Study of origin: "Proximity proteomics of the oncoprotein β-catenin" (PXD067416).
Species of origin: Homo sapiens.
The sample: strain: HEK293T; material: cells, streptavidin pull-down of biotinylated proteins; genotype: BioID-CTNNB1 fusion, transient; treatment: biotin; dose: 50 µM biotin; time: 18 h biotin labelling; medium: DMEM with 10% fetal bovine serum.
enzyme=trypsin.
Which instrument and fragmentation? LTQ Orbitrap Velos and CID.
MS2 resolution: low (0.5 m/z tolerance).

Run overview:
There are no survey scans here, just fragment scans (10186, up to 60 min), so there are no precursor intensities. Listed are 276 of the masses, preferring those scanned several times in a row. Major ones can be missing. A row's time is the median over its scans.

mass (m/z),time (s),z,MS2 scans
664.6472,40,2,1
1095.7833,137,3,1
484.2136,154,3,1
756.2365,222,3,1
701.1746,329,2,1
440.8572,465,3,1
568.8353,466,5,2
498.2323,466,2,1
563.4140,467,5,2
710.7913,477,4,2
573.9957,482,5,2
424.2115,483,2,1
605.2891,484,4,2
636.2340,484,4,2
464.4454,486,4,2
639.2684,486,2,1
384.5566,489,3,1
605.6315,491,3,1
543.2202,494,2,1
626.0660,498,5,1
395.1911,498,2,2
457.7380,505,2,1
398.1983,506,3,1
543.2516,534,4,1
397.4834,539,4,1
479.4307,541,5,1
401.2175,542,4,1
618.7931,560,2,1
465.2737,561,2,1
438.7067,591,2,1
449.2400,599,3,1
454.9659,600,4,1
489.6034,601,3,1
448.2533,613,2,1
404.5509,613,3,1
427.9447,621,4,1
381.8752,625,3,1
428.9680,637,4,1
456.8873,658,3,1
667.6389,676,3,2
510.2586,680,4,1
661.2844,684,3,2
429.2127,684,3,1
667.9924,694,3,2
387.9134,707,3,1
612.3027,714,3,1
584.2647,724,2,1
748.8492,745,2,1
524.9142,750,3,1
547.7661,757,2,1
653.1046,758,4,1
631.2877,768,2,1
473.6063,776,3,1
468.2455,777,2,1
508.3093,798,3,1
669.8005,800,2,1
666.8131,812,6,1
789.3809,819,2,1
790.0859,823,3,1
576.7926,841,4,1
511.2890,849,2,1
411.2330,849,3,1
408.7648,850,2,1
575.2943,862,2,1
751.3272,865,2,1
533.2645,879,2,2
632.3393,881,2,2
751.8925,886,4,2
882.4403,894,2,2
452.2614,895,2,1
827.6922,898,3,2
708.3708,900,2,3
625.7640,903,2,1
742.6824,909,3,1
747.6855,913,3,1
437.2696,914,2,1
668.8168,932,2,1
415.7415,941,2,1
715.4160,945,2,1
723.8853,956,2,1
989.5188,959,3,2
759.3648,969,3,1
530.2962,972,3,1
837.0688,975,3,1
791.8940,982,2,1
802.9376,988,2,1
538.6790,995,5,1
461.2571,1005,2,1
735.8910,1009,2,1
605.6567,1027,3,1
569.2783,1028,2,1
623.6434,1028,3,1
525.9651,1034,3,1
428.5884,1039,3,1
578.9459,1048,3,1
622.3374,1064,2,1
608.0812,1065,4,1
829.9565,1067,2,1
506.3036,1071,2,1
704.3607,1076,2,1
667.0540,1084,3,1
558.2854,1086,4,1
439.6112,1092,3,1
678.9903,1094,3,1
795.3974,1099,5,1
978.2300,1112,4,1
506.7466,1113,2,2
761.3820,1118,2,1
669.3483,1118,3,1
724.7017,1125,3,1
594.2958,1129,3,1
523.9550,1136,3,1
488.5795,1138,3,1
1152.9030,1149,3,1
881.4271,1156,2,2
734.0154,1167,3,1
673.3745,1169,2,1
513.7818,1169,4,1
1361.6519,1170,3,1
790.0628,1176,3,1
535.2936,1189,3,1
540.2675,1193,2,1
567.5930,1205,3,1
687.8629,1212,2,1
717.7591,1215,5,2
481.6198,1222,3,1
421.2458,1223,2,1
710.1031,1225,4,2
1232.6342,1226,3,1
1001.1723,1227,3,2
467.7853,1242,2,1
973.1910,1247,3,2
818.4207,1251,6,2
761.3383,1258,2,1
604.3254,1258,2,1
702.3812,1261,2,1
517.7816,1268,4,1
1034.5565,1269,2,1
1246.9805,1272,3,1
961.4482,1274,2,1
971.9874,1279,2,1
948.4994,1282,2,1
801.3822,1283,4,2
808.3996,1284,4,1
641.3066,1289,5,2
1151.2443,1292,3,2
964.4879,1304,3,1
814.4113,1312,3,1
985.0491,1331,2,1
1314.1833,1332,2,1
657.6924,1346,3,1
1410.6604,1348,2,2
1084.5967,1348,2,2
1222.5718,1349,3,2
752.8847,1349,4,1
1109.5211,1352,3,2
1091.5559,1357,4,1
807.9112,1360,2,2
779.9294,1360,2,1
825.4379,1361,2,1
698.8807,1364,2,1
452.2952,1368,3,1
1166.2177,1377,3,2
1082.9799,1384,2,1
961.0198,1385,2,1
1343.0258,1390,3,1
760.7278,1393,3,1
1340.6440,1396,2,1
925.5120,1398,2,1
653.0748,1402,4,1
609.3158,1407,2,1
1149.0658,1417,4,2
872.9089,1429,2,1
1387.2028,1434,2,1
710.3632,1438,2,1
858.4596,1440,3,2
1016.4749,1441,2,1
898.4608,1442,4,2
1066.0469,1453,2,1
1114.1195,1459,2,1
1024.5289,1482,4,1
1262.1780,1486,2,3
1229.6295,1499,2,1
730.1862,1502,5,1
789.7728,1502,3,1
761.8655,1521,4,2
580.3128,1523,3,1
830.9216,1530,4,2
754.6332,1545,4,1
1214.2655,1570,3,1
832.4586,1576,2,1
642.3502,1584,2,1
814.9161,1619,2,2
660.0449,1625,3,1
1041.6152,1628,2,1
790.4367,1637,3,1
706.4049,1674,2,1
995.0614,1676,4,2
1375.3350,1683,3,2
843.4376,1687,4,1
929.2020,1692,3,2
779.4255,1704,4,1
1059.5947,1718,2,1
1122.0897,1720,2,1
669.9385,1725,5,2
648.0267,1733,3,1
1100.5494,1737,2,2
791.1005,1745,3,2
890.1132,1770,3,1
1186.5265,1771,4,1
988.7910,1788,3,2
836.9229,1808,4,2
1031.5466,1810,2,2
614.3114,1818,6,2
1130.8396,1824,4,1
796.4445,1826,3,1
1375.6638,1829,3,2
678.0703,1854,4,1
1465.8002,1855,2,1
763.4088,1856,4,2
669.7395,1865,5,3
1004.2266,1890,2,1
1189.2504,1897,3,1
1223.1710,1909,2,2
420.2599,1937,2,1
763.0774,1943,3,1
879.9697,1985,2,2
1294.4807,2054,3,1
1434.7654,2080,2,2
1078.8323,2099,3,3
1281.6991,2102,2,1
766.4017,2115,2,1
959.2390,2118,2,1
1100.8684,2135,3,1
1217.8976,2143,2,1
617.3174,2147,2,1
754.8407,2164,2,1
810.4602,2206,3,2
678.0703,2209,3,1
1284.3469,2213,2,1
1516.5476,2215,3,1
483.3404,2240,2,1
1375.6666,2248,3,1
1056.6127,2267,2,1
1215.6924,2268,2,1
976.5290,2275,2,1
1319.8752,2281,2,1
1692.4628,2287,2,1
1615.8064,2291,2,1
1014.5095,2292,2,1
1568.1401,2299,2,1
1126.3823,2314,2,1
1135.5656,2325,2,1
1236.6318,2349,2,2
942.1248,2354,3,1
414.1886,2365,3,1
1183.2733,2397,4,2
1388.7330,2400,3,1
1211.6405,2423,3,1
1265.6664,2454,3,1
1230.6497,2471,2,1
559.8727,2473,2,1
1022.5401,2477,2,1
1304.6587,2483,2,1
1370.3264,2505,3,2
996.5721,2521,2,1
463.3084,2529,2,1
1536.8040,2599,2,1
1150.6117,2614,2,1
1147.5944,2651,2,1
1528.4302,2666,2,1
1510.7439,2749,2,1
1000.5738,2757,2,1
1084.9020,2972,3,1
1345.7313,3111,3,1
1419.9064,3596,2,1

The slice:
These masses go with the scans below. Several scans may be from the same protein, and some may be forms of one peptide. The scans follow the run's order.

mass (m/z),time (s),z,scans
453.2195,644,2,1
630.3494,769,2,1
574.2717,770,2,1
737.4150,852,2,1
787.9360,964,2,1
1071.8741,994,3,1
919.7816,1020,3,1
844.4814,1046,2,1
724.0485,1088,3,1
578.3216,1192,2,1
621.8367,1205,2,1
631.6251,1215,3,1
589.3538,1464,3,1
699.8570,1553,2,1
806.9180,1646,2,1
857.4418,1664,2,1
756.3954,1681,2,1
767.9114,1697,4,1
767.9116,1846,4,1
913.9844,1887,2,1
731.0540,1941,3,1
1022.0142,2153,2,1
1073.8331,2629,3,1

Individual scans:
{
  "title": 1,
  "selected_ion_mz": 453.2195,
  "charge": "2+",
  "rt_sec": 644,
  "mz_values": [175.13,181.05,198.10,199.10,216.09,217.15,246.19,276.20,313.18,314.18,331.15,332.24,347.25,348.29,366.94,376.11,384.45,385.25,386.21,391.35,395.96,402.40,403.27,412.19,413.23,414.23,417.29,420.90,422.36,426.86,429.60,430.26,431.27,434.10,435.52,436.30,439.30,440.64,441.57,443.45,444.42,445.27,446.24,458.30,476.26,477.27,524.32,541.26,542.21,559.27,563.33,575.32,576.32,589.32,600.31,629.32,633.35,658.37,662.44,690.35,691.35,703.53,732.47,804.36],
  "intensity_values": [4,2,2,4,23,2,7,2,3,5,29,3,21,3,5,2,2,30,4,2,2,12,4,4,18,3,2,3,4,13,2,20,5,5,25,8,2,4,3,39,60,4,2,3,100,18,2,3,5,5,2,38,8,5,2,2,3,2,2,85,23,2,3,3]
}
What it could be:
1. TNDVETAR (high)
Matched peaks:
- y(4), 476.26
- y(6), 690.35
- precursor-H2O(2+), 444.42
- y(5), 575.32
- b(3), 331.15
- b(2), 216.09
- y(6) 13C, 691.35
- y(3), 347.25
- b(4), 430.26
- y(4) 13C, 477.27
- b(4)-NH3, 413.23
- y(5) 13C, 576.32
- y(2), 246.19
- b(3)-NH3, 314.18
- b(5), 559.27
- b(5)-NH3, 542.21
- b(4) 13C, 431.27
- y(1), 175.13
- b(2)-NH3, 199.10
- b(4)-H2O, 412.19
- b(3)-H2O, 313.18
- b(4)-NH3 13C, 414.23
- y(4)-H2O, 458.30
- y(7), 804.36
- b(5)-H2O, 541.26
- b(2)-H2O, 198.10

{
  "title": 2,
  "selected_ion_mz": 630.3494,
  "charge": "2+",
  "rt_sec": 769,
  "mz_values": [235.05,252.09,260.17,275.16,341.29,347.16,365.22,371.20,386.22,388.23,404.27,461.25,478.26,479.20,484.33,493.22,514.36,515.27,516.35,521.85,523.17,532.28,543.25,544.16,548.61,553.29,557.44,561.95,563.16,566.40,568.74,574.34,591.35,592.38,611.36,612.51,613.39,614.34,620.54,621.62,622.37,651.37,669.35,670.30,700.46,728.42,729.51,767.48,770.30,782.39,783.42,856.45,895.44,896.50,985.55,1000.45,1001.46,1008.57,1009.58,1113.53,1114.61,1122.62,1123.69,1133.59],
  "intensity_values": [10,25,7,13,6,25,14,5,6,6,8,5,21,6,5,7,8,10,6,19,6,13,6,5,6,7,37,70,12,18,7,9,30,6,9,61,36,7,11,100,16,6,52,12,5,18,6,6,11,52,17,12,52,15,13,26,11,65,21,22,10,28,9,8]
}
What it could be:
1. HNLLLHQEGAK (high)
Matched peaks:
- precursor-H2O(2+), 621.62
- y(10)(2+), 561.95
- y(9), 1008.57
- y(6), 669.35
- y(8), 895.44
- y(7), 782.39
- b(10)(2+), 557.44
- b(5), 591.35
- y(10), 1122.62
- b(2), 252.09
- b(3)-H2O, 347.16
- b(10), 1113.53
- b(4), 478.26
- y(9) 13C, 1009.58
- b(9)(2+), 521.85
- b(6), 728.42
- y(7) 13C, 783.42
- y(8) 13C, 896.50
- b(3), 365.22
- y(5), 532.28
- b(8), 985.55
- y(3), 275.16
- y(6) 13C, 670.30
- b(7), 856.45
- b(10) 13C, 1114.61
- b(2)-NH3, 235.05
- y(5)-NH3, 515.27
- y(10) 13C, 1123.69
- b(5)-NH3, 574.34
- y(4), 404.27
- y(5)-H2O, 514.36
- b(8)(2+), 493.22
- b(5) 13C, 592.38
- b(6) 13C, 729.51
- y(6)-H2O, 651.37
- b(4) 13C, 479.20
- y(4)-H2O, 386.22
- b(4)-NH3, 461.25
- a(6), 700.46

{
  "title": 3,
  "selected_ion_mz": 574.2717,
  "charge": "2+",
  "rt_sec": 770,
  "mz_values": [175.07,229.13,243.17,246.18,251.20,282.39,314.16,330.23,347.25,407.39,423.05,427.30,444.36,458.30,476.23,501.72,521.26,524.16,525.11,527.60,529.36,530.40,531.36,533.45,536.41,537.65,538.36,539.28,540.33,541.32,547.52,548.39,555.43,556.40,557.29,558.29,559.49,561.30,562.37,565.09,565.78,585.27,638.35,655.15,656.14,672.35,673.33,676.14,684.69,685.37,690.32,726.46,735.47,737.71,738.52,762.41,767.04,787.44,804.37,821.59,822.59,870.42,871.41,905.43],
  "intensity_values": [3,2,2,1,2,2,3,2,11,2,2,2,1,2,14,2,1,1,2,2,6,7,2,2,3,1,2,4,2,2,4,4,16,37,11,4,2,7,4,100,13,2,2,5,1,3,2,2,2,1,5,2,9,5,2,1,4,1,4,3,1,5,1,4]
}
Relative to scan 1, the neutral mass is about 242.10 Da heavier. The peaks in common include that scan's y(1), y(3), y(4), y(6) and y(7).
What it could be:
1. QNTNDVETAR (high)
Matched peaks:
- precursor-H2O(2+), 565.09
- y(4), 476.23
- y(3), 347.25
- y(6), 690.32
- y(8), 905.43
- y(7), 804.37
- y(1), 175.07

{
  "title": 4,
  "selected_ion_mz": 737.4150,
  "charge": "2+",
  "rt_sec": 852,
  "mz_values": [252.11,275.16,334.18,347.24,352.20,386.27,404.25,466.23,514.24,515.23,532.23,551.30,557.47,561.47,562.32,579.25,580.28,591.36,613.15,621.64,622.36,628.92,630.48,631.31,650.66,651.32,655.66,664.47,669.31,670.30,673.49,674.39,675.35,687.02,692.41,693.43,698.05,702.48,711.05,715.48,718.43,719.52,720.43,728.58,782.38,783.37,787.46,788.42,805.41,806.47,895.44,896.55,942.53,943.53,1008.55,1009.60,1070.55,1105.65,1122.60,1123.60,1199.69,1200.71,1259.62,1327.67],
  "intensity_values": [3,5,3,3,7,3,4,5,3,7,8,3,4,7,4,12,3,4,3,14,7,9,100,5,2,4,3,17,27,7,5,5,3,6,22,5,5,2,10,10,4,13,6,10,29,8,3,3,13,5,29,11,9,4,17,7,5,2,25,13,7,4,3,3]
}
Compared with scan 2, the neutral mass is about 214.13 Da heavier. Recurring here: that scan's y(3), y(4), y(5), y(6), y(7), y(8), y(9) and y(10). Moved by the same mass: scan 2's b(2) to 466.23 (b(4) here), b(3) to 579.25 (b(5) here), b(4) to 692.41 (b(6) here), b(5) to 805.41 (b(7) here), b(6) to 942.53 (b(8) here).
What it could be:
1. TLHNLLLHQEGAK (high)
Matched peaks:
- y(11)(2+), 630.48
- y(8), 895.44
- y(7), 782.38
- y(6), 669.31
- y(10), 1122.60
- b(6), 692.41
- b(12)(2+) or a(6), 664.47
- y(9), 1008.55
- y(10) 13C, 1123.60
- b(7), 805.41
- b(5), 579.25
- y(8) 13C, 896.55
- precursor-H2O(2+), 728.58
- b(8), 942.53
- b(11)(2+), 628.92
- y(7) 13C, 783.37
- y(5), 532.23
- y(6) 13C, 670.30
- b(10), 1199.69
- y(9) 13C, 1009.60
- b(3), 352.20
- y(5)-NH3, 515.23
- y(12)(2+), 687.02
- b(4), 466.23
- y(3), 275.16
- b(7) 13C, 806.47
- b(6) 13C, 693.43
- b(6)-H2O, 674.39
- b(9), 1070.55
- b(8) 13C, 943.53
- b(10) 13C, 1200.71
- y(6)-H2O, 651.32
- y(4), 404.25
- y(11), 1259.62
- y(5)-H2O, 514.24
- b(7)-NH3, 788.42
- b(3)-H2O, 334.18
- b(5) 13C, 580.28
- a(5), 551.30
- b(12), 1327.67
- b(7)-H2O, 787.46
- y(4)-H2O, 386.27
- y(10)-NH3, 1105.65

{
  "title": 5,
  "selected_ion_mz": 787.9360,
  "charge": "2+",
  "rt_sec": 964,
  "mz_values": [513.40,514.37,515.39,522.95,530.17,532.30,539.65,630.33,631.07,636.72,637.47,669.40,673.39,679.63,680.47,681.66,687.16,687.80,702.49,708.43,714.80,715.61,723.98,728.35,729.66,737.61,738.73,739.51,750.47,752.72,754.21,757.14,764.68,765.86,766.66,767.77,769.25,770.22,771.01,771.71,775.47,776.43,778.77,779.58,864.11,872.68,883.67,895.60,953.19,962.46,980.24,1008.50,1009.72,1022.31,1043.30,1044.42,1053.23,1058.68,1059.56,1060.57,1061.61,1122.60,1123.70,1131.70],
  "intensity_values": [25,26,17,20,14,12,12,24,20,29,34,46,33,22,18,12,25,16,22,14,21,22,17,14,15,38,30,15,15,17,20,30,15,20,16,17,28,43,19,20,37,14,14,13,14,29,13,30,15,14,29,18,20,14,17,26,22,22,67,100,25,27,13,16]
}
Relative to scan 4, the neutral mass is about 101.04 Da heavier. Shared peaks include that scan's y(5), y(6), y(8), y(9), y(10) and y(12)(2+).
What it could be:
1. TTLHNLLLHQEGAK (high)
Matched peaks:
- y(6), 669.40
- y(13)(2+), 737.61
- b(7)-H2O, 775.47
- y(8), 895.60
- y(10), 1122.60
- y(12)(2+), 687.16
- y(9), 1008.50
- y(10) 13C, 1123.70
- y(5), 532.30

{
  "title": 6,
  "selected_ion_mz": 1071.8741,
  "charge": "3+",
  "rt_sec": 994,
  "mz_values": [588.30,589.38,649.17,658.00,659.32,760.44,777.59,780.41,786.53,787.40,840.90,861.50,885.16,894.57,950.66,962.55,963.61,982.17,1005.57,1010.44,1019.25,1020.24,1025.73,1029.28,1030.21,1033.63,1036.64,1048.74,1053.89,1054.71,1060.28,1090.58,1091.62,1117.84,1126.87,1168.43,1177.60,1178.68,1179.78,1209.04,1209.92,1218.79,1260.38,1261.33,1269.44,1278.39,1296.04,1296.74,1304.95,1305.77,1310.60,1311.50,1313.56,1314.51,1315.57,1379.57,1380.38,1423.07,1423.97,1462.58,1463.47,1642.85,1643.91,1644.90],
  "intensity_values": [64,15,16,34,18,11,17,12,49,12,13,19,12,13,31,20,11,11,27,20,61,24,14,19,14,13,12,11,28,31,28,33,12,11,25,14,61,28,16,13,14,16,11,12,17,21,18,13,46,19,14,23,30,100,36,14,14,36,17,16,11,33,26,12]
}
What it could be:
1. KAAVSHWQQQSYLDSGIHSGATTTAPSLSGK (high)
Matched peaks:
- y(14), 1314.51
- y(6), 588.30
- b(18)(2+), 1019.25
- y(13), 1177.60
- y(17)(2+), 786.53
- y(14) 13C, 1315.57
- y(27)(2+), 1423.07
- y(14)(2+), 658.00
- b(14), 1642.85
- y(12), 1090.58
- b(17)(2+), 950.66
- b(25)(2+), 1313.56
- y(13) 13C, 1178.68
- b(14) 13C, 1643.91
- b(21)(2+), 1126.87
- b(24)(2+), 1278.39
- y(10), 962.55
- y(9), 861.50
- y(7), 659.32
- y(17)-H2O(2+), 777.59
- b(23)-H2O(2+), 1218.79
- y(6) 13C, 589.38
- y(21)(2+), 1025.73
- y(25)(2+), 1310.60
- y(11), 1033.63
- y(12) 13C, 1091.62
- b(9), 1036.64
- b(7), 780.41
- b(16)-H2O(2+), 885.16
- y(20)(2+), 982.17
- y(10) 13C, 963.61
- y(8), 760.44

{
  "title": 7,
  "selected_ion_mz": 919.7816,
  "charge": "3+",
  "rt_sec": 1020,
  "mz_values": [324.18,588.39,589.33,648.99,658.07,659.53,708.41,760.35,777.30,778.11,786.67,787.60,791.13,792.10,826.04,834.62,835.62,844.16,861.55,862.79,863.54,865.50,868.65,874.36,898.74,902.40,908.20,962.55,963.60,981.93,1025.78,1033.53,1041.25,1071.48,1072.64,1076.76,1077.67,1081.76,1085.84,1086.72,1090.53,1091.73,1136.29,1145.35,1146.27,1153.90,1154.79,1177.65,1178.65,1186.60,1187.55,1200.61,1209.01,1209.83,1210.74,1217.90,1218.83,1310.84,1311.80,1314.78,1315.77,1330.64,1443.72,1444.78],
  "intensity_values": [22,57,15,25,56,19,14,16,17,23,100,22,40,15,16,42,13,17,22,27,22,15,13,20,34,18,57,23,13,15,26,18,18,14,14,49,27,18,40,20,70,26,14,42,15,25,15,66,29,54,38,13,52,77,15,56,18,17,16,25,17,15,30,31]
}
Relative to scan 6, the neutral mass is about 456.28 Da lighter. The peaks in common include scan 6's y(11), y(12), y(14), y(14)(2+), y(17)(2+), y(20)(2+), y(21)(2+) and y(25)(2+). Moved by the same mass, divided by the ion's charge: scan 6's b(7) to 324.18 (b(2) here), b(14) to 1186.60 (b(9) here), b(18)(2+) to 791.13 (b(13)(2+) here), b(21)(2+) to 898.74 (b(16)(2+) here), b(25)(2+) to 1085.84 (b(20)(2+) here).
What it could be:
1. HWQQQSYLDSGIHSGATTTAPSLSGK (high)
Matched peaks:
- y(17)(2+), 786.67
- y(12), 1090.53
- y(13) or b(22)(2+), 1177.65
- y(6), 588.39
- y(24)(2+), 1217.90
- y(14)(2+), 658.07
- b(9), 1186.60
- b(20)-H2O(2+), 1076.76
- b(14)(2+), 834.62
- b(13)(2+), 791.13
- b(20)(2+), 1085.84
- b(9) 13C, 1187.55
- b(16)(2+), 898.74
- b(12) 13C, 1444.78
- b(12), 1443.72
- y(21)(2+), 1025.78
- y(14), 1314.78
- y(23)(2+), 1153.90
- y(10), 962.55
- b(2), 324.18
- y(9), 861.55
- y(25)(3+), 874.36
- y(7), 659.53
- y(11), 1033.53
- b(19)-H2O(2+), 1041.25
- b(6)-H2O or y(17)-H2O(2+), 777.30
- y(18)(2+), 844.16
- y(14) 13C, 1315.77
- y(25)(2+), 1310.84
- y(8), 760.35
- b(11), 1330.64
- y(20)(2+), 981.93
- b(8), 1071.48
- b(5), 708.41
- y(10) 13C, 963.60

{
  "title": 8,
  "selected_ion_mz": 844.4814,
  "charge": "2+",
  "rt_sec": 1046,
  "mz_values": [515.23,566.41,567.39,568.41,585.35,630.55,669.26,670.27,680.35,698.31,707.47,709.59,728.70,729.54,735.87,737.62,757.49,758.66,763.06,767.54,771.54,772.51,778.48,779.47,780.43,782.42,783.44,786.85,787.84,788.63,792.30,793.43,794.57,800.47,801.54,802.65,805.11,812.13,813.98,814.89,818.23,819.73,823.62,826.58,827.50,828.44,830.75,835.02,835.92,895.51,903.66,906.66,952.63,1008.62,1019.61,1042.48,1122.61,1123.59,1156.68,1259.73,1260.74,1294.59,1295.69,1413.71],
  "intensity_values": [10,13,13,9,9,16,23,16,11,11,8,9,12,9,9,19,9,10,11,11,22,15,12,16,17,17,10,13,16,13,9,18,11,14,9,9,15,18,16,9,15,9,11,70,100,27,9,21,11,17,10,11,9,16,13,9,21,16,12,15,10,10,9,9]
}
Against scan 5, the neutral mass is about 113.09 Da heavier. Shared peaks include that scan's y(6), y(8), y(9), y(10) and y(13)(2+).
What it could be:
1. ITTLHNLLLHQEGAK (high)
Matched peaks:
- y(6), 669.26
- y(10), 1122.61
- y(13)(2+), 737.62
- b(7), 793.43
- y(7), 782.42
- y(8), 895.51
- y(11)(2+), 630.55
- y(10) 13C, 1123.59
- y(9), 1008.62
- y(11), 1259.73
- b(9), 1019.61
- b(5), 566.41
- b(10), 1156.68
- b(6), 680.35
- b(8), 906.66
- b(7) 13C, 794.57
- y(11) 13C, 1260.74
- y(7) 13C, 783.44
- y(5)-NH3, 515.23
- b(12), 1413.71

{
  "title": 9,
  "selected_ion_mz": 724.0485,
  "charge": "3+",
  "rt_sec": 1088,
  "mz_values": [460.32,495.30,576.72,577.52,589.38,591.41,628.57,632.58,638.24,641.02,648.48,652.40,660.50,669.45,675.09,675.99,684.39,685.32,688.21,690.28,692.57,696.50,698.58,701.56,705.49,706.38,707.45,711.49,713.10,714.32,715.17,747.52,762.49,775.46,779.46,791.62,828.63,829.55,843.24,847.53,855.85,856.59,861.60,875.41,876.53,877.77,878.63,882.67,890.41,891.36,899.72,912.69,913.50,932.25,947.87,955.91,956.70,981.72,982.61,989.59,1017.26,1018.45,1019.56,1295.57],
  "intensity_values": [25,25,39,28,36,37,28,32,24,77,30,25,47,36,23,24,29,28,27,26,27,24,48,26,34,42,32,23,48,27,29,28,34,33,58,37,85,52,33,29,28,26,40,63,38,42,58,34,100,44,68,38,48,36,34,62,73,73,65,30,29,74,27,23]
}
What it could be:
1. KHAVVNLINYQDDAELATR (high)
Matched peaks:
- y(8), 890.41
- b(11)(2+), 641.02
- y(9), 1018.45
- b(8), 875.41
- b(12)(2+), 698.58
- y(6), 660.50
- y(8) 13C, 891.36
- b(10)(2+), 576.72
- b(16)(2+), 912.69
- b(8) 13C, 876.53
- b(14)(2+), 791.62
- y(10)(2+), 591.41
- y(5), 589.38
- b(7), 762.49
- b(17)(2+), 947.87
- y(7), 775.46
- b(9), 989.59
- y(11)(2+), 648.48
- b(15)(2+), 855.85
- y(9) 13C, 1019.56
- y(4), 460.32
- b(9)(2+), 495.30
- y(11), 1295.57

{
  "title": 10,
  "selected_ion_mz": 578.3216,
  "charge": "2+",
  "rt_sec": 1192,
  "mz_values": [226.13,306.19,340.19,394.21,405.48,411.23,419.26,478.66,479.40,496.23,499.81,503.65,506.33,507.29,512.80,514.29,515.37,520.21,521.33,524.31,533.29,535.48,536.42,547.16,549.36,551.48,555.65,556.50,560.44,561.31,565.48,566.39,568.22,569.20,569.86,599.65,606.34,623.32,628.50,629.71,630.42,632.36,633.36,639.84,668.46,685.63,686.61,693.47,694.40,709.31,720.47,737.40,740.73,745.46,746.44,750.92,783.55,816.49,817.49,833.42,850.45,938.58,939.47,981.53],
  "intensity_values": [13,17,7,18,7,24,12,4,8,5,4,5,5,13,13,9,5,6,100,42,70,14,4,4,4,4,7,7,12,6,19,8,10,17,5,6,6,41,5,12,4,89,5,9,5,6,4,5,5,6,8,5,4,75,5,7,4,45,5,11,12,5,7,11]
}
What it could be:
1. GGPQALVNIMR (high)
Matched peaks:
- y(9)(2+), 521.33
- y(5), 632.36
- y(6), 745.46
- y(4), 533.29
- y(7), 816.49
- b(6), 524.31
- b(7), 623.32
- b(5), 411.23
- b(5)-NH3, 394.21
- precursor-H2O(2+), 569.20
- y(2), 306.19
- b(6)-NH3, 507.29
- b(9), 850.45
- y(3), 419.26
- b(10), 981.53
- b(9)-NH3, 833.42
- b(8)-NH3, 720.47
- b(4), 340.19
- b(7)-NH3, 606.34
- y(6) 13C, 746.44
- y(5) 13C, 633.36
- b(6)-H2O, 506.33
- y(7) 13C, 817.49
- b(8), 737.40

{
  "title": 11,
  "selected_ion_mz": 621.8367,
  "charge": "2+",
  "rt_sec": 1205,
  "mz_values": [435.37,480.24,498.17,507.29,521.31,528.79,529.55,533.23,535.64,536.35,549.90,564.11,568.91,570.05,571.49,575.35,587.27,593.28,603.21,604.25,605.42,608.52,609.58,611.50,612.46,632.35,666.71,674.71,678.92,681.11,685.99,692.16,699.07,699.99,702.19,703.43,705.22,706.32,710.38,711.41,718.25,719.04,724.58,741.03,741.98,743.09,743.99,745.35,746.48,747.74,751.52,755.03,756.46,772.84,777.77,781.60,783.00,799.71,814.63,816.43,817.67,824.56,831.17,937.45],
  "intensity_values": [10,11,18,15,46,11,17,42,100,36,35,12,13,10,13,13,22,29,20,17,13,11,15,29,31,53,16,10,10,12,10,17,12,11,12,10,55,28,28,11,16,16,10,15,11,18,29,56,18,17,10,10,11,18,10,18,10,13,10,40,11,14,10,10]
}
Relative to scan 10, the neutral mass is about 87.03 Da heavier. The peaks in common include that scan's y(4), y(5), y(6), y(7) and y(9)(2+). Shifted by that mass: scan 10's b(5) to 498.17 (b(6) here), b(7) to 710.38 (b(8) here), b(9) to 937.45 (b(10) here).
What it could be:
1. SGGPQALVNIMR (high)
Matched peaks:
- y(6), 745.35
- y(5), 632.35
- y(9)(2+), 521.31
- y(4), 533.23
- y(7), 816.43
- y(10)(2+), 549.90
- precursor-H2O(2+), 612.46
- b(7)-H2O, 593.28
- b(8), 710.38
- b(6), 498.17
- y(6) 13C, 746.48
- b(8) 13C, 711.41
- b(10), 937.45

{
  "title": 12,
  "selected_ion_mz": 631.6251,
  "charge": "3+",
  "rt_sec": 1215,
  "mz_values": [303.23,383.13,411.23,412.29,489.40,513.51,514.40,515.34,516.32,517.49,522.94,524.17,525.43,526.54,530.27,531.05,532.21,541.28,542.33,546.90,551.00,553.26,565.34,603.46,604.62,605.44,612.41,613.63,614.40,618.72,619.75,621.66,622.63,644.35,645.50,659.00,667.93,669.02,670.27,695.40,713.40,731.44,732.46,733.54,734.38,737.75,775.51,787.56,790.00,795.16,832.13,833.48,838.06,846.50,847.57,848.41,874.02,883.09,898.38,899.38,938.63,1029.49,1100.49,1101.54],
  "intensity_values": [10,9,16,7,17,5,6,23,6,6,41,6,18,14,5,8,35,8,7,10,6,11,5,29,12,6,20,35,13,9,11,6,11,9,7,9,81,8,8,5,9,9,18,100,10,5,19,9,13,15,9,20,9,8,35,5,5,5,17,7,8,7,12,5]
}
What it could be:
1. QADLMELDMAMEPDRK (high)
Matched peaks:
- y(12)(2+), 733.54
- y(11)(2+), 667.93
- y(14)(2+), 847.57
- y(10)(2+), 603.46
- y(4), 515.34
- y(6), 775.51
- y(8)(2+) or y(12)(3+), 489.40
- b(8)-H2O, 898.38
- b(4)-NH3, 411.23
- y(13)(2+), 790.00
- b(10)-H2O, 1100.49
- y(9)(2+), 546.90
- y(2), 303.23
- y(5), 644.35
- b(6)-H2O, 670.27
- b(5)-H2O, 541.28
- y(7), 846.50
- b(9)-H2O, 1029.49
- y(4) 13C, 516.32
- y(15)(2+), 883.09
- b(10)-H2O 13C, 1101.54

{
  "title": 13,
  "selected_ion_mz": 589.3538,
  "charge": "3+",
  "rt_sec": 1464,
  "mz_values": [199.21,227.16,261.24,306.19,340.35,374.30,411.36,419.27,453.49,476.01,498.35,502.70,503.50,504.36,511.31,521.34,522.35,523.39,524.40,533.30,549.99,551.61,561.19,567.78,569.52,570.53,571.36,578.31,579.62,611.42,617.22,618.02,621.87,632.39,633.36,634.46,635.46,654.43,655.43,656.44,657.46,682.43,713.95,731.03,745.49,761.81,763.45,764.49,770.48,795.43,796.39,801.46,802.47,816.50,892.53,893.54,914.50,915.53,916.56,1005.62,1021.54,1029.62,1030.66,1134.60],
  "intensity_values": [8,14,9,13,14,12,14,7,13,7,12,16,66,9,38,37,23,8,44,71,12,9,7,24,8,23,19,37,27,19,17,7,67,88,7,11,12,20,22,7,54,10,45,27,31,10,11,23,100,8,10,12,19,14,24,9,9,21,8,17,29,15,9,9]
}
Against scan 11, the neutral mass is about 523.38 Da heavier. Recurring here: that scan's y(4), y(5), y(6), y(7), y(9)(2+) and y(10)(2+). Shifted by that mass: scan 11's b(6) to 1021.54 (b(11) here).
What it could be:
1. LIILASGGPQALVNIMR (high)
Matched peaks:
- y(15)(2+), 770.48
- y(5), 632.39
- y(4), 533.30
- y(12)(2+), 621.87
- y(13)(2+), 657.46
- y(14)(2+), 713.95
- b(5), 524.40
- b(11)(2+), 511.31
- y(11)(2+), 578.31
- y(9)(2+), 521.34
- y(6), 745.49
- b(11), 1021.54
- b(15)(2+), 731.03
- b(12)(2+), 567.78
- b(6), 611.42
- y(7), 816.50
- b(2), 227.16
- b(3), 340.35
- y(2), 306.19
- b(4), 453.49
- y(10)(2+), 549.99
- b(16)(2+), 796.39
- b(12), 1134.60
- y(11)-H2O(2+), 569.52
- a(2), 199.21
- b(10)(2+), 476.01
- y(3), 419.27
- y(5) 13C, 633.36

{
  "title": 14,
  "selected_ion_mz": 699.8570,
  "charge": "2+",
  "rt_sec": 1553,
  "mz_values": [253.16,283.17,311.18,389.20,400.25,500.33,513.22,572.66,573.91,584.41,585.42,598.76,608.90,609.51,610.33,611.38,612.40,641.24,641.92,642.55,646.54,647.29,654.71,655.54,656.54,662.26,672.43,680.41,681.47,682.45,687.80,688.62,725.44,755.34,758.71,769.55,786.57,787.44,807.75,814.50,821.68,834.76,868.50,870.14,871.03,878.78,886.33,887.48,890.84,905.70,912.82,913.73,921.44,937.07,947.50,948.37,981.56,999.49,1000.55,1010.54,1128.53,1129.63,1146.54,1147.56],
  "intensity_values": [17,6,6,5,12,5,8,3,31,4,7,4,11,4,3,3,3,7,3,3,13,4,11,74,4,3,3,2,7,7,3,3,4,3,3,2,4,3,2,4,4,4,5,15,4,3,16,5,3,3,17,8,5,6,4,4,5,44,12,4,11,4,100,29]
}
What it could be:
1. MLGSPVDSVLFYA (high)
Matched peaks:
- b(11), 1146.54
- b(10), 999.49
- b(11) 13C, 1147.56
- y(2), 253.16
- b(9), 886.33
- b(10) 13C, 1000.55
- y(3), 400.25
- b(11)-H2O, 1128.53
- y(4), 513.22
- b(6), 585.42
- y(6)-H2O, 681.47
- b(10)-H2O, 981.56
- b(9) 13C, 887.48
- b(9)-H2O, 868.50
- b(4), 389.20
- y(9), 1010.54
- y(7), 814.50
- b(11)-H2O 13C, 1129.63
- y(5), 612.40

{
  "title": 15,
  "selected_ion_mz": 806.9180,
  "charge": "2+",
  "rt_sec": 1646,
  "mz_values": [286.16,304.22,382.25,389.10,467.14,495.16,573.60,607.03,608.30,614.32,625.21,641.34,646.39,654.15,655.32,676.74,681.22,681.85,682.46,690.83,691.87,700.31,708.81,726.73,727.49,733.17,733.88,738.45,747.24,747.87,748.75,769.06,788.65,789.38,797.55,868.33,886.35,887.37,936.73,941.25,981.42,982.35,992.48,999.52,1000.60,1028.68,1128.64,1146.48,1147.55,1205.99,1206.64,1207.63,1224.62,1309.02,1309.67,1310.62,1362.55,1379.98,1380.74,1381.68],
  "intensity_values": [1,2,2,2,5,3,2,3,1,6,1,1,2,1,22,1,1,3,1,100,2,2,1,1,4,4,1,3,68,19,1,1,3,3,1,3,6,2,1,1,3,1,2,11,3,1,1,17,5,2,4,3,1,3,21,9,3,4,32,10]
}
Compared with scan 14, this peptide measures about 214.12 Da heavier. Recurring here: that scan's b(9), b(10) and b(11). Moved by the same mass: that scan's y(2) to 467.14 (y(4) here), y(3) to 614.32 (y(5) here), y(4) to 727.49 (y(6) here).
What it could be:
1. MLGSPVDSVLFYAIT (high)
Matched peaks:
- b(13), 1380.74
- b(12), 1309.67
- b(11), 1146.48
- b(10), 999.52
- b(13) 13C, 1381.68
- b(12) 13C, 1310.62
- b(9), 886.35
- y(5), 614.32
- y(4), 467.14
- b(11) 13C, 1147.55
- y(11)-H2O, 1206.64
- y(6), 727.49
- b(13)-H2O, 1362.55
- b(10)-H2O, 981.42
- b(10) 13C, 1000.60
- b(9)-H2O, 868.33
- y(11)-H2O 13C, 1207.63
- b(9) 13C, 887.37
- b(10)-H2O 13C, 982.35

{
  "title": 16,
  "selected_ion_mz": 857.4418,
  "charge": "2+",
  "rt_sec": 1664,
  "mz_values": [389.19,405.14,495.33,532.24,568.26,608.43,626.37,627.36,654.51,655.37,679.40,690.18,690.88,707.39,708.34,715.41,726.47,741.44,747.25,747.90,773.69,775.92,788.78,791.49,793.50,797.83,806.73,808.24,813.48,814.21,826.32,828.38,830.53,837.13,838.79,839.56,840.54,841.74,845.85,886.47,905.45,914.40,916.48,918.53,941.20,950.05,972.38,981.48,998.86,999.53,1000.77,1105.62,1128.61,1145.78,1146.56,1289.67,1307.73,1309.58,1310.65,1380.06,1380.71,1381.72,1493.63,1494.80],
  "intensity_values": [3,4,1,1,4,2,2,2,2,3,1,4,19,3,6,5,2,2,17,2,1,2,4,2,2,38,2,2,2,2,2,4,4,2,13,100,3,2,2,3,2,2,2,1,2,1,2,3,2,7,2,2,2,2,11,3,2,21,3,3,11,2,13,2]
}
Against scan 15, the neutral mass is about 101.05 Da heavier. The peaks in common include that scan's b(9), b(10), b(11), b(12) and b(13). Moved by the same mass: that scan's y(4) to 568.26 (y(5) here), y(5) to 715.41 (y(6) here), y(6) to 828.38 (y(7) here).
What it could be:
1. MLGSPVDSVLFYAITT (fairly high)
Matched peaks:
- b(12), 1309.58
- b(14), 1493.63
- b(11), 1146.56
- b(13), 1380.71
- b(10), 999.53
- y(6), 715.41
- y(5), 568.26
- y(7), 828.38
- y(4), 405.14
- b(12) 13C, 1310.65
- b(10)-H2O, 981.48
- b(9), 886.47
- b(4), 389.19
- y(12)-H2O, 1307.73
- b(13) 13C, 1381.72
- b(14) 13C, 1494.80

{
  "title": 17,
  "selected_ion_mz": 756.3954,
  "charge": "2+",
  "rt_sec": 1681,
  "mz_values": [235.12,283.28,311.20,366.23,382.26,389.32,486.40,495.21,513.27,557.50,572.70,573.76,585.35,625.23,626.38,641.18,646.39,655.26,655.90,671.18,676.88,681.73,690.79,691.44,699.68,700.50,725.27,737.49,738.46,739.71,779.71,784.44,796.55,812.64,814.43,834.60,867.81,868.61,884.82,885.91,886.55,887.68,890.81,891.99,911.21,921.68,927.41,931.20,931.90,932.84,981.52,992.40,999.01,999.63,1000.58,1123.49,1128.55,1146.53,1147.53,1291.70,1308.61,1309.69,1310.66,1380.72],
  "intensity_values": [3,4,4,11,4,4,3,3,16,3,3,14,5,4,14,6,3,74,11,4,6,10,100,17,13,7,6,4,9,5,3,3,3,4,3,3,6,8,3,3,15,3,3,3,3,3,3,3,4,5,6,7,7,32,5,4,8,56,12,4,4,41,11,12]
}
Compared with scan 15, this peptide measures about 101.05 Da lighter. Shared peaks include scan 15's b(9), b(10), b(11) and b(12). Moved by the same mass: that scan's y(4) to 366.23 (y(3) here), y(5) to 513.27 (y(4) here), y(6) to 626.38 (y(5) here).
What it could be:
1. MLGSPVDSVLFYAI (fairly high)
2. LMGSPVDSVLFYAI (very low)
Matched peaks (best match):
- b(11), 1146.53
- b(12), 1309.69
- b(10), 999.63
- y(4), 513.27
- b(9), 886.55
- y(5), 626.38
- y(13) or b(13), 1380.72
- b(11) 13C, 1147.53
- y(3), 366.23
- b(12) 13C, 1310.66
- b(11)-H2O, 1128.55
- b(10)-H2O, 981.52
- b(6), 585.35
- b(10) 13C, 1000.58
- b(4), 389.32
- b(12)-H2O, 1291.70
- y(4)-H2O, 495.21
- b(5), 486.40
- b(9) 13C, 887.68
- y(8), 927.41

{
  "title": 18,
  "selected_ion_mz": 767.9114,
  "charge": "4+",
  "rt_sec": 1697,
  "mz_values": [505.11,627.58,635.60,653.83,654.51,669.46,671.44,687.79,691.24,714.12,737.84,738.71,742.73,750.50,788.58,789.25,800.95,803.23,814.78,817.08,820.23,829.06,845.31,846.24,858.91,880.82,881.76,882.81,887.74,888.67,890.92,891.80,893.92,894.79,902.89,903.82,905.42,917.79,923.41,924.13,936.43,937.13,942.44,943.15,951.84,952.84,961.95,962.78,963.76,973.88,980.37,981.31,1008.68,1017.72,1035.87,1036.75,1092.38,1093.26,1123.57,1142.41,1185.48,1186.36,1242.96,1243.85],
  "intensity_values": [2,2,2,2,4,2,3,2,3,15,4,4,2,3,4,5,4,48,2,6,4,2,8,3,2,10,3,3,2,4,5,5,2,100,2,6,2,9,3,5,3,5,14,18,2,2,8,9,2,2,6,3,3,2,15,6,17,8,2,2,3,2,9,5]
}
What it could be:
1. MLGSPVDSVLFYAITTLHN[Deamidated]LLLHQEGAK (fairly high)
2. MLGSPVDSVLFYAITTLHNLLLHQ[Deamidated]EGAK (very low)
Matched peaks (best match):
- y(19)(2+), 1092.38
- y(18)(2+), 1035.87
- y(26)(3+), 942.44
- y(16)(2+), 880.82
- y(22)(2+), 1242.96
- y(15)(2+), 845.31
- y(17)(2+), 961.95
- y(14)(2+), 788.58
- y(9), 1008.68
- y(10), 1123.57
- y(6), 669.46

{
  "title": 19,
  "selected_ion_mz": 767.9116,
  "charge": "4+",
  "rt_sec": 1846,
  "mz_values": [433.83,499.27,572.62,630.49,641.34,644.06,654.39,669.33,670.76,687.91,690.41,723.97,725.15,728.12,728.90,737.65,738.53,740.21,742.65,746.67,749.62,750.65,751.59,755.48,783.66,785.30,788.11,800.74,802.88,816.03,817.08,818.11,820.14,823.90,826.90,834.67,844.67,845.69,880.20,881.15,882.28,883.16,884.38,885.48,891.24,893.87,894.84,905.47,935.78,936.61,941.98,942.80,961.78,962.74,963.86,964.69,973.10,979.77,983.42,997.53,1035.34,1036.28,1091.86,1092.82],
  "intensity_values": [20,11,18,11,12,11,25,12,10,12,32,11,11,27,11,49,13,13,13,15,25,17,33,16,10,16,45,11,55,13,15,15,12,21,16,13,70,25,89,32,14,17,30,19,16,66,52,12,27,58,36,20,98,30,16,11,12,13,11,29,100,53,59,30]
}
What it could be:
1. MLGSPVDSVLFYAITTLHNLLLHQEGAK with an M+1 precursor (low)
2. MLGSPVDSVLFYAITTLHN[Deamidated]LLLHQEGAK (very low)
Matched peaks (best match):
- y(18)(2+), 1035.34
- y(17)(2+), 961.78
- y(16)(2+), 880.20
- y(15)(2+), 844.67
- y(24)(3+), 893.87
- y(19)(2+), 1091.86
- y(13)(2+), 737.65
- y(14)(2+), 788.11
- y(26)(3+), 941.98
- y(18)(3+), 690.41
- y(6), 669.33

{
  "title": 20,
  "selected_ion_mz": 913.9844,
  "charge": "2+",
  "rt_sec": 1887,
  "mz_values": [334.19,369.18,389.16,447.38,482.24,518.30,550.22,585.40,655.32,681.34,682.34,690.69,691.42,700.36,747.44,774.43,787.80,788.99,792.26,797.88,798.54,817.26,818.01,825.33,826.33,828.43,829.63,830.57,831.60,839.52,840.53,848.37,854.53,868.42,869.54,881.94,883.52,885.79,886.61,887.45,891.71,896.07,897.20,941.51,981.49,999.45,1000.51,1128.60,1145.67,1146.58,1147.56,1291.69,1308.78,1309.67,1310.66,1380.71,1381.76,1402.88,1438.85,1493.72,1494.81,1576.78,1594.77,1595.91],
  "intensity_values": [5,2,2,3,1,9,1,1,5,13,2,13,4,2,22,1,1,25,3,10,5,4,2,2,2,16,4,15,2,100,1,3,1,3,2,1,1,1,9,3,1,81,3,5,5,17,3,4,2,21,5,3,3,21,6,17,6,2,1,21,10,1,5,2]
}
Against scan 16, the neutral mass is about 113.09 Da heavier. The peaks in common include scan 16's b(4), b(9), b(10), b(11), b(12), b(13) and b(14). Shifted by that mass: scan 16's y(4) to 518.30 (y(5) here), y(5) to 681.34 (y(6) here), y(6) to 828.43 (y(7) here), y(7) to 941.51 (y(8) here).
What it could be:
1. MLGSPVDSVLFYAITTL (high)
Matched peaks:
- y(16)-H2O(2+), 839.52
- b(14), 1493.72
- b(11), 1146.58
- b(12), 1309.67
- b(13), 1380.71
- b(10), 999.45
- y(7), 828.43
- y(6), 681.34
- b(14) 13C, 1494.81
- b(9), 886.61
- y(5), 518.30
- b(13) 13C, 1381.76
- b(12) 13C, 1310.66
- b(11) 13C, 1147.56
- b(10)-H2O, 981.49
- b(15), 1594.77
- y(3), 334.19
- y(8), 941.51
- y(7) 13C, 829.63
- b(11)-H2O, 1128.60
- y(4), 447.38
- b(9)-H2O, 868.42
- b(10) 13C, 1000.51
- b(12)-H2O, 1291.69
- b(9) 13C, 887.45
- b(15) 13C, 1595.91
- b(7), 700.36
- b(4), 389.16
- b(9)-H2O 13C, 869.54
- b(15)-H2O, 1576.78

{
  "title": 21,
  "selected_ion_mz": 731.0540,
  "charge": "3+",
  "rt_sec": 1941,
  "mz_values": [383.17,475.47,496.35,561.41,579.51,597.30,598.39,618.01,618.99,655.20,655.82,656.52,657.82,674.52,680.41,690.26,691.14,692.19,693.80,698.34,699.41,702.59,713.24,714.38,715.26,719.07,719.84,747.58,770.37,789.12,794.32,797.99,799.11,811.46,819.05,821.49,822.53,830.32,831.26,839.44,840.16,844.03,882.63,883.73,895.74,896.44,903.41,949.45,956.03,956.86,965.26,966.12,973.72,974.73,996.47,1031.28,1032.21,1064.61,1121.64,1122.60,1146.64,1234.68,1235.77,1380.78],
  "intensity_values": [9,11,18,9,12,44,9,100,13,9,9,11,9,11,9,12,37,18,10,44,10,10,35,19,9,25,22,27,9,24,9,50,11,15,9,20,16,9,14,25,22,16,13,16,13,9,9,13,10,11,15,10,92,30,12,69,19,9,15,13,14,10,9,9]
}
Compared with scan 20, this peptide measures about 364.19 Da heavier. The peaks in common include scan 20's b(11) and b(13). Moved by the same mass: scan 20's y(3) to 698.34 (y(6) here), y(4) to 811.46 (y(7) here), y(5) to 882.63 (y(8) here).
What it could be:
1. MLGSPVDSVLFYAITTLHNL (fairly high)
Matched peaks:
- b(18)(2+), 973.72
- b(15)(2+), 797.99
- y(5), 597.30
- y(6), 698.34
- b(13)(2+), 691.14
- b(14)(2+), 747.58
- b(15)-H2O(2+), 789.12
- y(4), 496.35
- y(7), 811.46
- b(11), 1146.64
- y(8), 882.63
- y(6) 13C, 699.41
- y(5) 13C, 598.39
- y(3), 383.17
- y(6)-H2O, 680.41
- b(13), 1380.78

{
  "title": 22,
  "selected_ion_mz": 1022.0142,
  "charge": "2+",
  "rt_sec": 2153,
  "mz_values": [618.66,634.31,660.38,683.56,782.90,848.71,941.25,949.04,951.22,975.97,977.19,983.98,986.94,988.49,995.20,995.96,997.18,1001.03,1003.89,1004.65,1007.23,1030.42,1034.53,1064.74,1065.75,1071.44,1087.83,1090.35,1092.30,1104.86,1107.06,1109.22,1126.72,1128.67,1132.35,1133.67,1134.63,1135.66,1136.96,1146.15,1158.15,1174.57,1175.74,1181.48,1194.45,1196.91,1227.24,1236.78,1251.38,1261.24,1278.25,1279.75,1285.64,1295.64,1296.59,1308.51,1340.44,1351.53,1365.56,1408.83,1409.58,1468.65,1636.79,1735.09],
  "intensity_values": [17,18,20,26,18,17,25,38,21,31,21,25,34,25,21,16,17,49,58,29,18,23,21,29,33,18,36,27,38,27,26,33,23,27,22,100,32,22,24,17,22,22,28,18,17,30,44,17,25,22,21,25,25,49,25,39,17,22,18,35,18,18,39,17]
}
What it could be:
1. HAVVNLIN[Deamidated]YQDDAELATR (low)
2. HAVVN[Deamidated]LINYQDDAELATR (very low)
3. HAVVNLINYQDDAELATR with an M+1 precursor (very low)
Matched peaks (best match):
- y(14), 1636.79
- y(6), 660.38
- b(12)-H2O, 1365.56
- b(6), 634.31
- y(10), 1181.48

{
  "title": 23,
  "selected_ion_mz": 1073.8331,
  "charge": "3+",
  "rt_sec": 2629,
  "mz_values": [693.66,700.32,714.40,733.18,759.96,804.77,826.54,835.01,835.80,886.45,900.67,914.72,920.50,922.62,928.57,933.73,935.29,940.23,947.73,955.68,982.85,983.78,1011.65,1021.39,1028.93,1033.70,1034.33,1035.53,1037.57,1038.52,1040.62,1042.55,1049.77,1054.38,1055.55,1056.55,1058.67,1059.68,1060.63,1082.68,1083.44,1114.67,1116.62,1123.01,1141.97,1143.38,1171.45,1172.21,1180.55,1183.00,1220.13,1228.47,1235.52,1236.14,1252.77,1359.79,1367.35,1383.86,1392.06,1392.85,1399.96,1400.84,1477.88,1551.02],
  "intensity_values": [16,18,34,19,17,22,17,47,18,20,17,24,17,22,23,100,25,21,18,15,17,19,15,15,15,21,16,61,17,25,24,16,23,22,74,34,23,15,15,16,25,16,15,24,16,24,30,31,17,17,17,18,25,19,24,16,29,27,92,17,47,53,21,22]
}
What it could be:
1. AAM[Oxidation]FPETLDEGMQ[Deamidated]IPSTQFDAAHPTNVQR (low)
2. AAM[Oxidation]FPETLDEGMQIPSTQ[Deamidated]FDAAHPTNVQR (very low)
3. AAM[Oxidation]FPETLDEGMQIPSTQFDAAHPTNVQR with an M+1 precursor (very low)
Matched peaks (best match):
- y(25)(2+), 1392.06
- b(26)-H2O(2+), 1400.84
- y(15)(2+), 835.01
- y(6), 714.40
- y(21)(2+), 1172.21
- y(12) or y(25)-NH3(2+), 1383.86
- y(8), 922.62
- y(22)(2+), 1228.47
- b(18)(2+), 982.85
- y(20)(2+), 1114.67
- y(18)(2+), 1021.39

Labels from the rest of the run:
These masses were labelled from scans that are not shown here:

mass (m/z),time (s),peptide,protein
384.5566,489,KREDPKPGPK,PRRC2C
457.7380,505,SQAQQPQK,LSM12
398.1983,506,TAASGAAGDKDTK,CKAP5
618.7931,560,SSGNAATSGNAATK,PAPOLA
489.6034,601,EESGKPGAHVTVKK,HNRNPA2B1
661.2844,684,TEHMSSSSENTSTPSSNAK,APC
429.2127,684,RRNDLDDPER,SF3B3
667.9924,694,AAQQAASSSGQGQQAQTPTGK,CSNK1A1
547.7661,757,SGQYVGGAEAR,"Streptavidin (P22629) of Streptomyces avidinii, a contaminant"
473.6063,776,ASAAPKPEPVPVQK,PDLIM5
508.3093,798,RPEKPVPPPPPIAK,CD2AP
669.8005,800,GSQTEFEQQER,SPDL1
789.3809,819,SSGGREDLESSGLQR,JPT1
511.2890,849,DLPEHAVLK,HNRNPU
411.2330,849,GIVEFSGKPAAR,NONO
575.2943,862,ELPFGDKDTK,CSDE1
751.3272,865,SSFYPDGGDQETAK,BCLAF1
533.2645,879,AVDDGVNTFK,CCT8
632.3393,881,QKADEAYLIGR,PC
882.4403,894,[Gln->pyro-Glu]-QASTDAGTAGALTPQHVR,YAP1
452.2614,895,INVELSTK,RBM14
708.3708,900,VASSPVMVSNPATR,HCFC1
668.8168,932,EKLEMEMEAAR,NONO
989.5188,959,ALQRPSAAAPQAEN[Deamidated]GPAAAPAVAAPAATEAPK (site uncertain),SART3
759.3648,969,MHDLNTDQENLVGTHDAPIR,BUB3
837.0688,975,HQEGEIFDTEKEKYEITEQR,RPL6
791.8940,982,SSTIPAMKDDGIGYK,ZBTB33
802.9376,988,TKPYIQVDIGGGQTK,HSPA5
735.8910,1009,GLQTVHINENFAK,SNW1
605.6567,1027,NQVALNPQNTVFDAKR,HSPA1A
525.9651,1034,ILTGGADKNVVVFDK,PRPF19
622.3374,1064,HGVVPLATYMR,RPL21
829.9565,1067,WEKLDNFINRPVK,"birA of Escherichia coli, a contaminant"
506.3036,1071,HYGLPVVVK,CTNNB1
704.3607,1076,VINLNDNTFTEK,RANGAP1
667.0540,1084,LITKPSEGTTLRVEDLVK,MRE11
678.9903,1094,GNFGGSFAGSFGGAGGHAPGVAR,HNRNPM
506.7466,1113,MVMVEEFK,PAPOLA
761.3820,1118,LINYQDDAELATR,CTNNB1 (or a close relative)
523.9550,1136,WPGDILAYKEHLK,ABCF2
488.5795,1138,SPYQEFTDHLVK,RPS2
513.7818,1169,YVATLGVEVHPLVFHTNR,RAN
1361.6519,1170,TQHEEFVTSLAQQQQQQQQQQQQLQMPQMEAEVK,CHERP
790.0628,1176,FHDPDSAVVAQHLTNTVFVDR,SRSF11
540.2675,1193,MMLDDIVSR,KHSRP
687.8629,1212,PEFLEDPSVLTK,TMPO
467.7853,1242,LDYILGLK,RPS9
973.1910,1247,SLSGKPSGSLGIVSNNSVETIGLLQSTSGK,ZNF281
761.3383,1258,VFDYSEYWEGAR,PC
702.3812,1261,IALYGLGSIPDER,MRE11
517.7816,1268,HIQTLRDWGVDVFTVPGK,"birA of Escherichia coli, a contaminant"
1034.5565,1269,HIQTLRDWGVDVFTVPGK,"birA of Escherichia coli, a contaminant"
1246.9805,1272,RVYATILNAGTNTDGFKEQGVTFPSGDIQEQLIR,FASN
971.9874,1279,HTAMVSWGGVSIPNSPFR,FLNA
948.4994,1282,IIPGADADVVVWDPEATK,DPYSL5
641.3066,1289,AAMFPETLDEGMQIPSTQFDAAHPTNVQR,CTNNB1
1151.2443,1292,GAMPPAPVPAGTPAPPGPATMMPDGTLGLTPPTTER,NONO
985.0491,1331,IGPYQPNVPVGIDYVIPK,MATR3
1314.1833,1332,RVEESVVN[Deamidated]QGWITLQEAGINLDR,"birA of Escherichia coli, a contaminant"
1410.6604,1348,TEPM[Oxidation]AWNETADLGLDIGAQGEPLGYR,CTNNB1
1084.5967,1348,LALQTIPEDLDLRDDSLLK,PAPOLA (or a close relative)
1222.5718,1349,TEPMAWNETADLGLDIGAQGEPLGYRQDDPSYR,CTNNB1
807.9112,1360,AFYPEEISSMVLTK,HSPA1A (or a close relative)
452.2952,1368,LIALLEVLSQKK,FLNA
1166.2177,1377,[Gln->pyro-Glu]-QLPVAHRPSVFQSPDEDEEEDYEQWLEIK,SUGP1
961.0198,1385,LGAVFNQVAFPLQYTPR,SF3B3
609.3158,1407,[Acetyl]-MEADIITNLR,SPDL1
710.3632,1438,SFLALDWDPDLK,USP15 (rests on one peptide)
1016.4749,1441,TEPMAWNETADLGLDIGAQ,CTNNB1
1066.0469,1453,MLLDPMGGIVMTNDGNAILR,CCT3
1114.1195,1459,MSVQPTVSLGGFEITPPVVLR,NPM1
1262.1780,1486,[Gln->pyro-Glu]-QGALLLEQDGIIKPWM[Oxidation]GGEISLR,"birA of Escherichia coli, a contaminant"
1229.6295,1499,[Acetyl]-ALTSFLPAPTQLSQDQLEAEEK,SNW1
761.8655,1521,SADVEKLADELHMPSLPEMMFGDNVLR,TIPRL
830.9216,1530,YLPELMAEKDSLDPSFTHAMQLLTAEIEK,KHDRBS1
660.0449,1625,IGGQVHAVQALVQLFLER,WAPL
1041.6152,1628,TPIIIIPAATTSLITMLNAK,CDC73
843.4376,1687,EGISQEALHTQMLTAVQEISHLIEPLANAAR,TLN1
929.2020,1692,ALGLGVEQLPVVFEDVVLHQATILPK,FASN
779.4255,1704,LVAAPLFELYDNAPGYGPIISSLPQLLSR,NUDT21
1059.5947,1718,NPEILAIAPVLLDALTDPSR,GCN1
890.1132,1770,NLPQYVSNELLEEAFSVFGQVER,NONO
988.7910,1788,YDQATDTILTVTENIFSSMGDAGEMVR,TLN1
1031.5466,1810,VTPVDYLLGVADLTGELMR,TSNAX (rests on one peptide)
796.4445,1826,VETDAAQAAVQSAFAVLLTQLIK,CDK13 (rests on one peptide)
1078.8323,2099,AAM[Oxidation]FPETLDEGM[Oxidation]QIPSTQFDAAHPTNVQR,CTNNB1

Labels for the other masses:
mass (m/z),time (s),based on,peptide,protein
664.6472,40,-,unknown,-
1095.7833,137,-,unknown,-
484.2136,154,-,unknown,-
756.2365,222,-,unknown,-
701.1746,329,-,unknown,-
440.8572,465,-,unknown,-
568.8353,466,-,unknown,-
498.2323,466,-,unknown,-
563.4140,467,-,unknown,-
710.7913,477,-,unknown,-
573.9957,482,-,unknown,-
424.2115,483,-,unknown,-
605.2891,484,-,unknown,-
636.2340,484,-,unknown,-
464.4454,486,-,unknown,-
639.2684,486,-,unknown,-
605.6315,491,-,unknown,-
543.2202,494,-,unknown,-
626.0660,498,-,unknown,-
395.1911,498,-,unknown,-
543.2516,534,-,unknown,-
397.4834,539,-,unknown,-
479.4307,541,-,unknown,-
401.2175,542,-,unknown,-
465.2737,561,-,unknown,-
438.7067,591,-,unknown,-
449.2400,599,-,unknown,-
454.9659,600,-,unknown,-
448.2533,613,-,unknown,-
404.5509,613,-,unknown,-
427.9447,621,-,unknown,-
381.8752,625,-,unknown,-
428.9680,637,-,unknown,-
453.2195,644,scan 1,TNDVETAR,CTNNB1
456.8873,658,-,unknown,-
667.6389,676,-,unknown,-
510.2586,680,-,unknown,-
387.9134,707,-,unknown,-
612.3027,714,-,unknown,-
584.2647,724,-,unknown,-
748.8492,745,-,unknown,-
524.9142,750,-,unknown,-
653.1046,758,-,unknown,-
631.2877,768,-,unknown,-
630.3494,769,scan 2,HNLLLHQEGAK,CTNNB1
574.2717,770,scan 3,QNTNDVETAR,CTNNB1
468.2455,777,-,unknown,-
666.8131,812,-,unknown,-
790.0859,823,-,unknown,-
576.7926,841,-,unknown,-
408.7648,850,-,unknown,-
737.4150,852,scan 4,TLHNLLLHQEGAK,CTNNB1
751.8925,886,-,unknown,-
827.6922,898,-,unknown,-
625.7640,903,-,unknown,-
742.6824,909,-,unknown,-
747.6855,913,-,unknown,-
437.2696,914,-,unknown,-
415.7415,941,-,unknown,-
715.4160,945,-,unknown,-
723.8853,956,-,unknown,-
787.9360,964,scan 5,TTLHNLLLHQEGAK,CTNNB1
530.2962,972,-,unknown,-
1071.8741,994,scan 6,KAAVSHWQQQSYLDSGIHSGATTTAPSLSGK,CTNNB1
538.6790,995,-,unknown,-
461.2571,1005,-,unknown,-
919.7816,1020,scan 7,HWQQQSYLDSGIHSGATTTAPSLSGK,CTNNB1
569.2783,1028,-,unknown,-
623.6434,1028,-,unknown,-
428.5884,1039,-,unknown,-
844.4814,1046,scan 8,ITTLHNLLLHQEGAK,CTNNB1
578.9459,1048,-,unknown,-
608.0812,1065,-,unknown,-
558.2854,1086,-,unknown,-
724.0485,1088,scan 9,KHAVVNLINYQDDAELATR,CTNNB1
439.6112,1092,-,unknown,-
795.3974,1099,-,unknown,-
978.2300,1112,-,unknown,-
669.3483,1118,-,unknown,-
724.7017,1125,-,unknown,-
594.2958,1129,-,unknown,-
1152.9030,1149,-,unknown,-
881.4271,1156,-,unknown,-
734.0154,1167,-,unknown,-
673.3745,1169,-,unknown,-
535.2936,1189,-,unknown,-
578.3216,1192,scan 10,GGPQALVNIMR,CTNNB1
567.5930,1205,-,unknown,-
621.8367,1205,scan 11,SGGPQALVNIMR,CTNNB1
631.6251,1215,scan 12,QADLMELDMAMEPDRK,CTNNB1
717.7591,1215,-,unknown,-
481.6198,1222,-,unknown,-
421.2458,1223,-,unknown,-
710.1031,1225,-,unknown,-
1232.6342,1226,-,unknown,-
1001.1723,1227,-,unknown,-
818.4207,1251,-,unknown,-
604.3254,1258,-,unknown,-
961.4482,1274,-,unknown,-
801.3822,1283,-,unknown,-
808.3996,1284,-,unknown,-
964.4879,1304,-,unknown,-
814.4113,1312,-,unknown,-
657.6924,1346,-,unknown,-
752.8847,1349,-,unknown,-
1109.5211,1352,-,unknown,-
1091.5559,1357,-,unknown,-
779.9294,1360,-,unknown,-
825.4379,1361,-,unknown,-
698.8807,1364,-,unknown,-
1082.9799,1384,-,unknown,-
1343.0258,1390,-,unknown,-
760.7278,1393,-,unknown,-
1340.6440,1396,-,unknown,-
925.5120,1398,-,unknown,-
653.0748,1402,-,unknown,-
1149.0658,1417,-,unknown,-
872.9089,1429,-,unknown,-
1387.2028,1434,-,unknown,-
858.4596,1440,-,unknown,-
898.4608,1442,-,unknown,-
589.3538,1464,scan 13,LIILASGGPQALVNIMR,CTNNB1
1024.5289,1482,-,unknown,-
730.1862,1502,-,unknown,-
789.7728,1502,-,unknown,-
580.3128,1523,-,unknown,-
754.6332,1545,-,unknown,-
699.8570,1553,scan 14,MLGSPVDSVLFYA,CTNNB1
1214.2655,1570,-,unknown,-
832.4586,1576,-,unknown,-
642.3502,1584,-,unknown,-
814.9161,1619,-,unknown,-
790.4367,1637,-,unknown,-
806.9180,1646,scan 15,MLGSPVDSVLFYAIT,CTNNB1
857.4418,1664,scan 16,MLGSPVDSVLFYAITT,CTNNB1
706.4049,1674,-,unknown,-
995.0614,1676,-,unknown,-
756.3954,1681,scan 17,MLGSPVDSVLFYAI,CTNNB1
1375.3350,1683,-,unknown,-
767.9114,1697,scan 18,MLGSPVDSVLFYAITTLHN[Deamidated]LLLHQEGAK (site uncertain),CTNNB1
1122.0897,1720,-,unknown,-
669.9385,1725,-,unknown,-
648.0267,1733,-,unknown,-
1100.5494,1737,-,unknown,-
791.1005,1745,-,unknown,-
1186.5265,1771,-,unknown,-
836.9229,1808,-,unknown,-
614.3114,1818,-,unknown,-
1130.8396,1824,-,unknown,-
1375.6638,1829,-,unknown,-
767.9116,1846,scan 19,MLGSPVDSVLFYAITTLHNLLLHQEGAK with an M+1 precursor (uncertain),"CTNNB1, if the peptide is right"
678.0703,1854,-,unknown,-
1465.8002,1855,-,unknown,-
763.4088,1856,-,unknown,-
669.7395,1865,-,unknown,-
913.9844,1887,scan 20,MLGSPVDSVLFYAITTL,CTNNB1
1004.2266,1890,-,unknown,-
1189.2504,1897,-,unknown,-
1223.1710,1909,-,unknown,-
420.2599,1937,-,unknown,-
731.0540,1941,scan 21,MLGSPVDSVLFYAITTLHNL,CTNNB1
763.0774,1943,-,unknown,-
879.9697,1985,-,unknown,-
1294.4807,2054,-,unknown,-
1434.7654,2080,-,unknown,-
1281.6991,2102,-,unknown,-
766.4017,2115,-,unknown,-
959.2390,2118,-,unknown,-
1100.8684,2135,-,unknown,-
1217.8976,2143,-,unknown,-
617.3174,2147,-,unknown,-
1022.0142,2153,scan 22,HAVVNLIN[Deamidated]YQDDAELATR (only a guess),"CTNNB1, if the peptide is right"
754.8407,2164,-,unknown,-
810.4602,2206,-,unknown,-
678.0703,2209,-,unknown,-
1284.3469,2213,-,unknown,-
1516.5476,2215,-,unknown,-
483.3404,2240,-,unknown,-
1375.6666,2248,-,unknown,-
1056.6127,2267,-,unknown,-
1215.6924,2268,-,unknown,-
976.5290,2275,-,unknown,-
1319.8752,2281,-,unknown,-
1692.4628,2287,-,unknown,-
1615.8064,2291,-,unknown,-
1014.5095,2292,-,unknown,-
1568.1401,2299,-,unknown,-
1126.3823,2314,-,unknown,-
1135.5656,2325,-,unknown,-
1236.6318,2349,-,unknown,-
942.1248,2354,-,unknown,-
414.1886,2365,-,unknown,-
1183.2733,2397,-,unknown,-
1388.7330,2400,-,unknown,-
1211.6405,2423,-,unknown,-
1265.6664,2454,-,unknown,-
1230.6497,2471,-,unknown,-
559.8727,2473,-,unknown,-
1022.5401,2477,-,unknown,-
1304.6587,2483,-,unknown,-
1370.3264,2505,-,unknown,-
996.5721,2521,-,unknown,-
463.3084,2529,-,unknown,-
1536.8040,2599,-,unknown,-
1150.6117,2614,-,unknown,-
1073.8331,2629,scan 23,AAM[Oxidation]FPETLDEGMQ[Deamidated]IPSTQFDAAHPTNVQR (only a guess),"CTNNB1, if the peptide is right"
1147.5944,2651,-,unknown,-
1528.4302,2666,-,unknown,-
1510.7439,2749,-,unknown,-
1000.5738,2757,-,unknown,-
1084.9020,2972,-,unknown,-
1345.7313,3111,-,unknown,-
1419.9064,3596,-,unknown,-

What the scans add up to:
- Scans 1, 2, 3, 4, 5, 6, 7, 8, 9, 10, 11, 12, 13, 14, 15, 16, 17, 18, 20 and 21: 20 peptides of Catenin beta-1 (CTNNB1, P35222). These scans cover residues 4-49, 133-151, 203-212, 243-270 and 313-329 of its 781 residues. Scans 19, 22 and 23 may belong here too.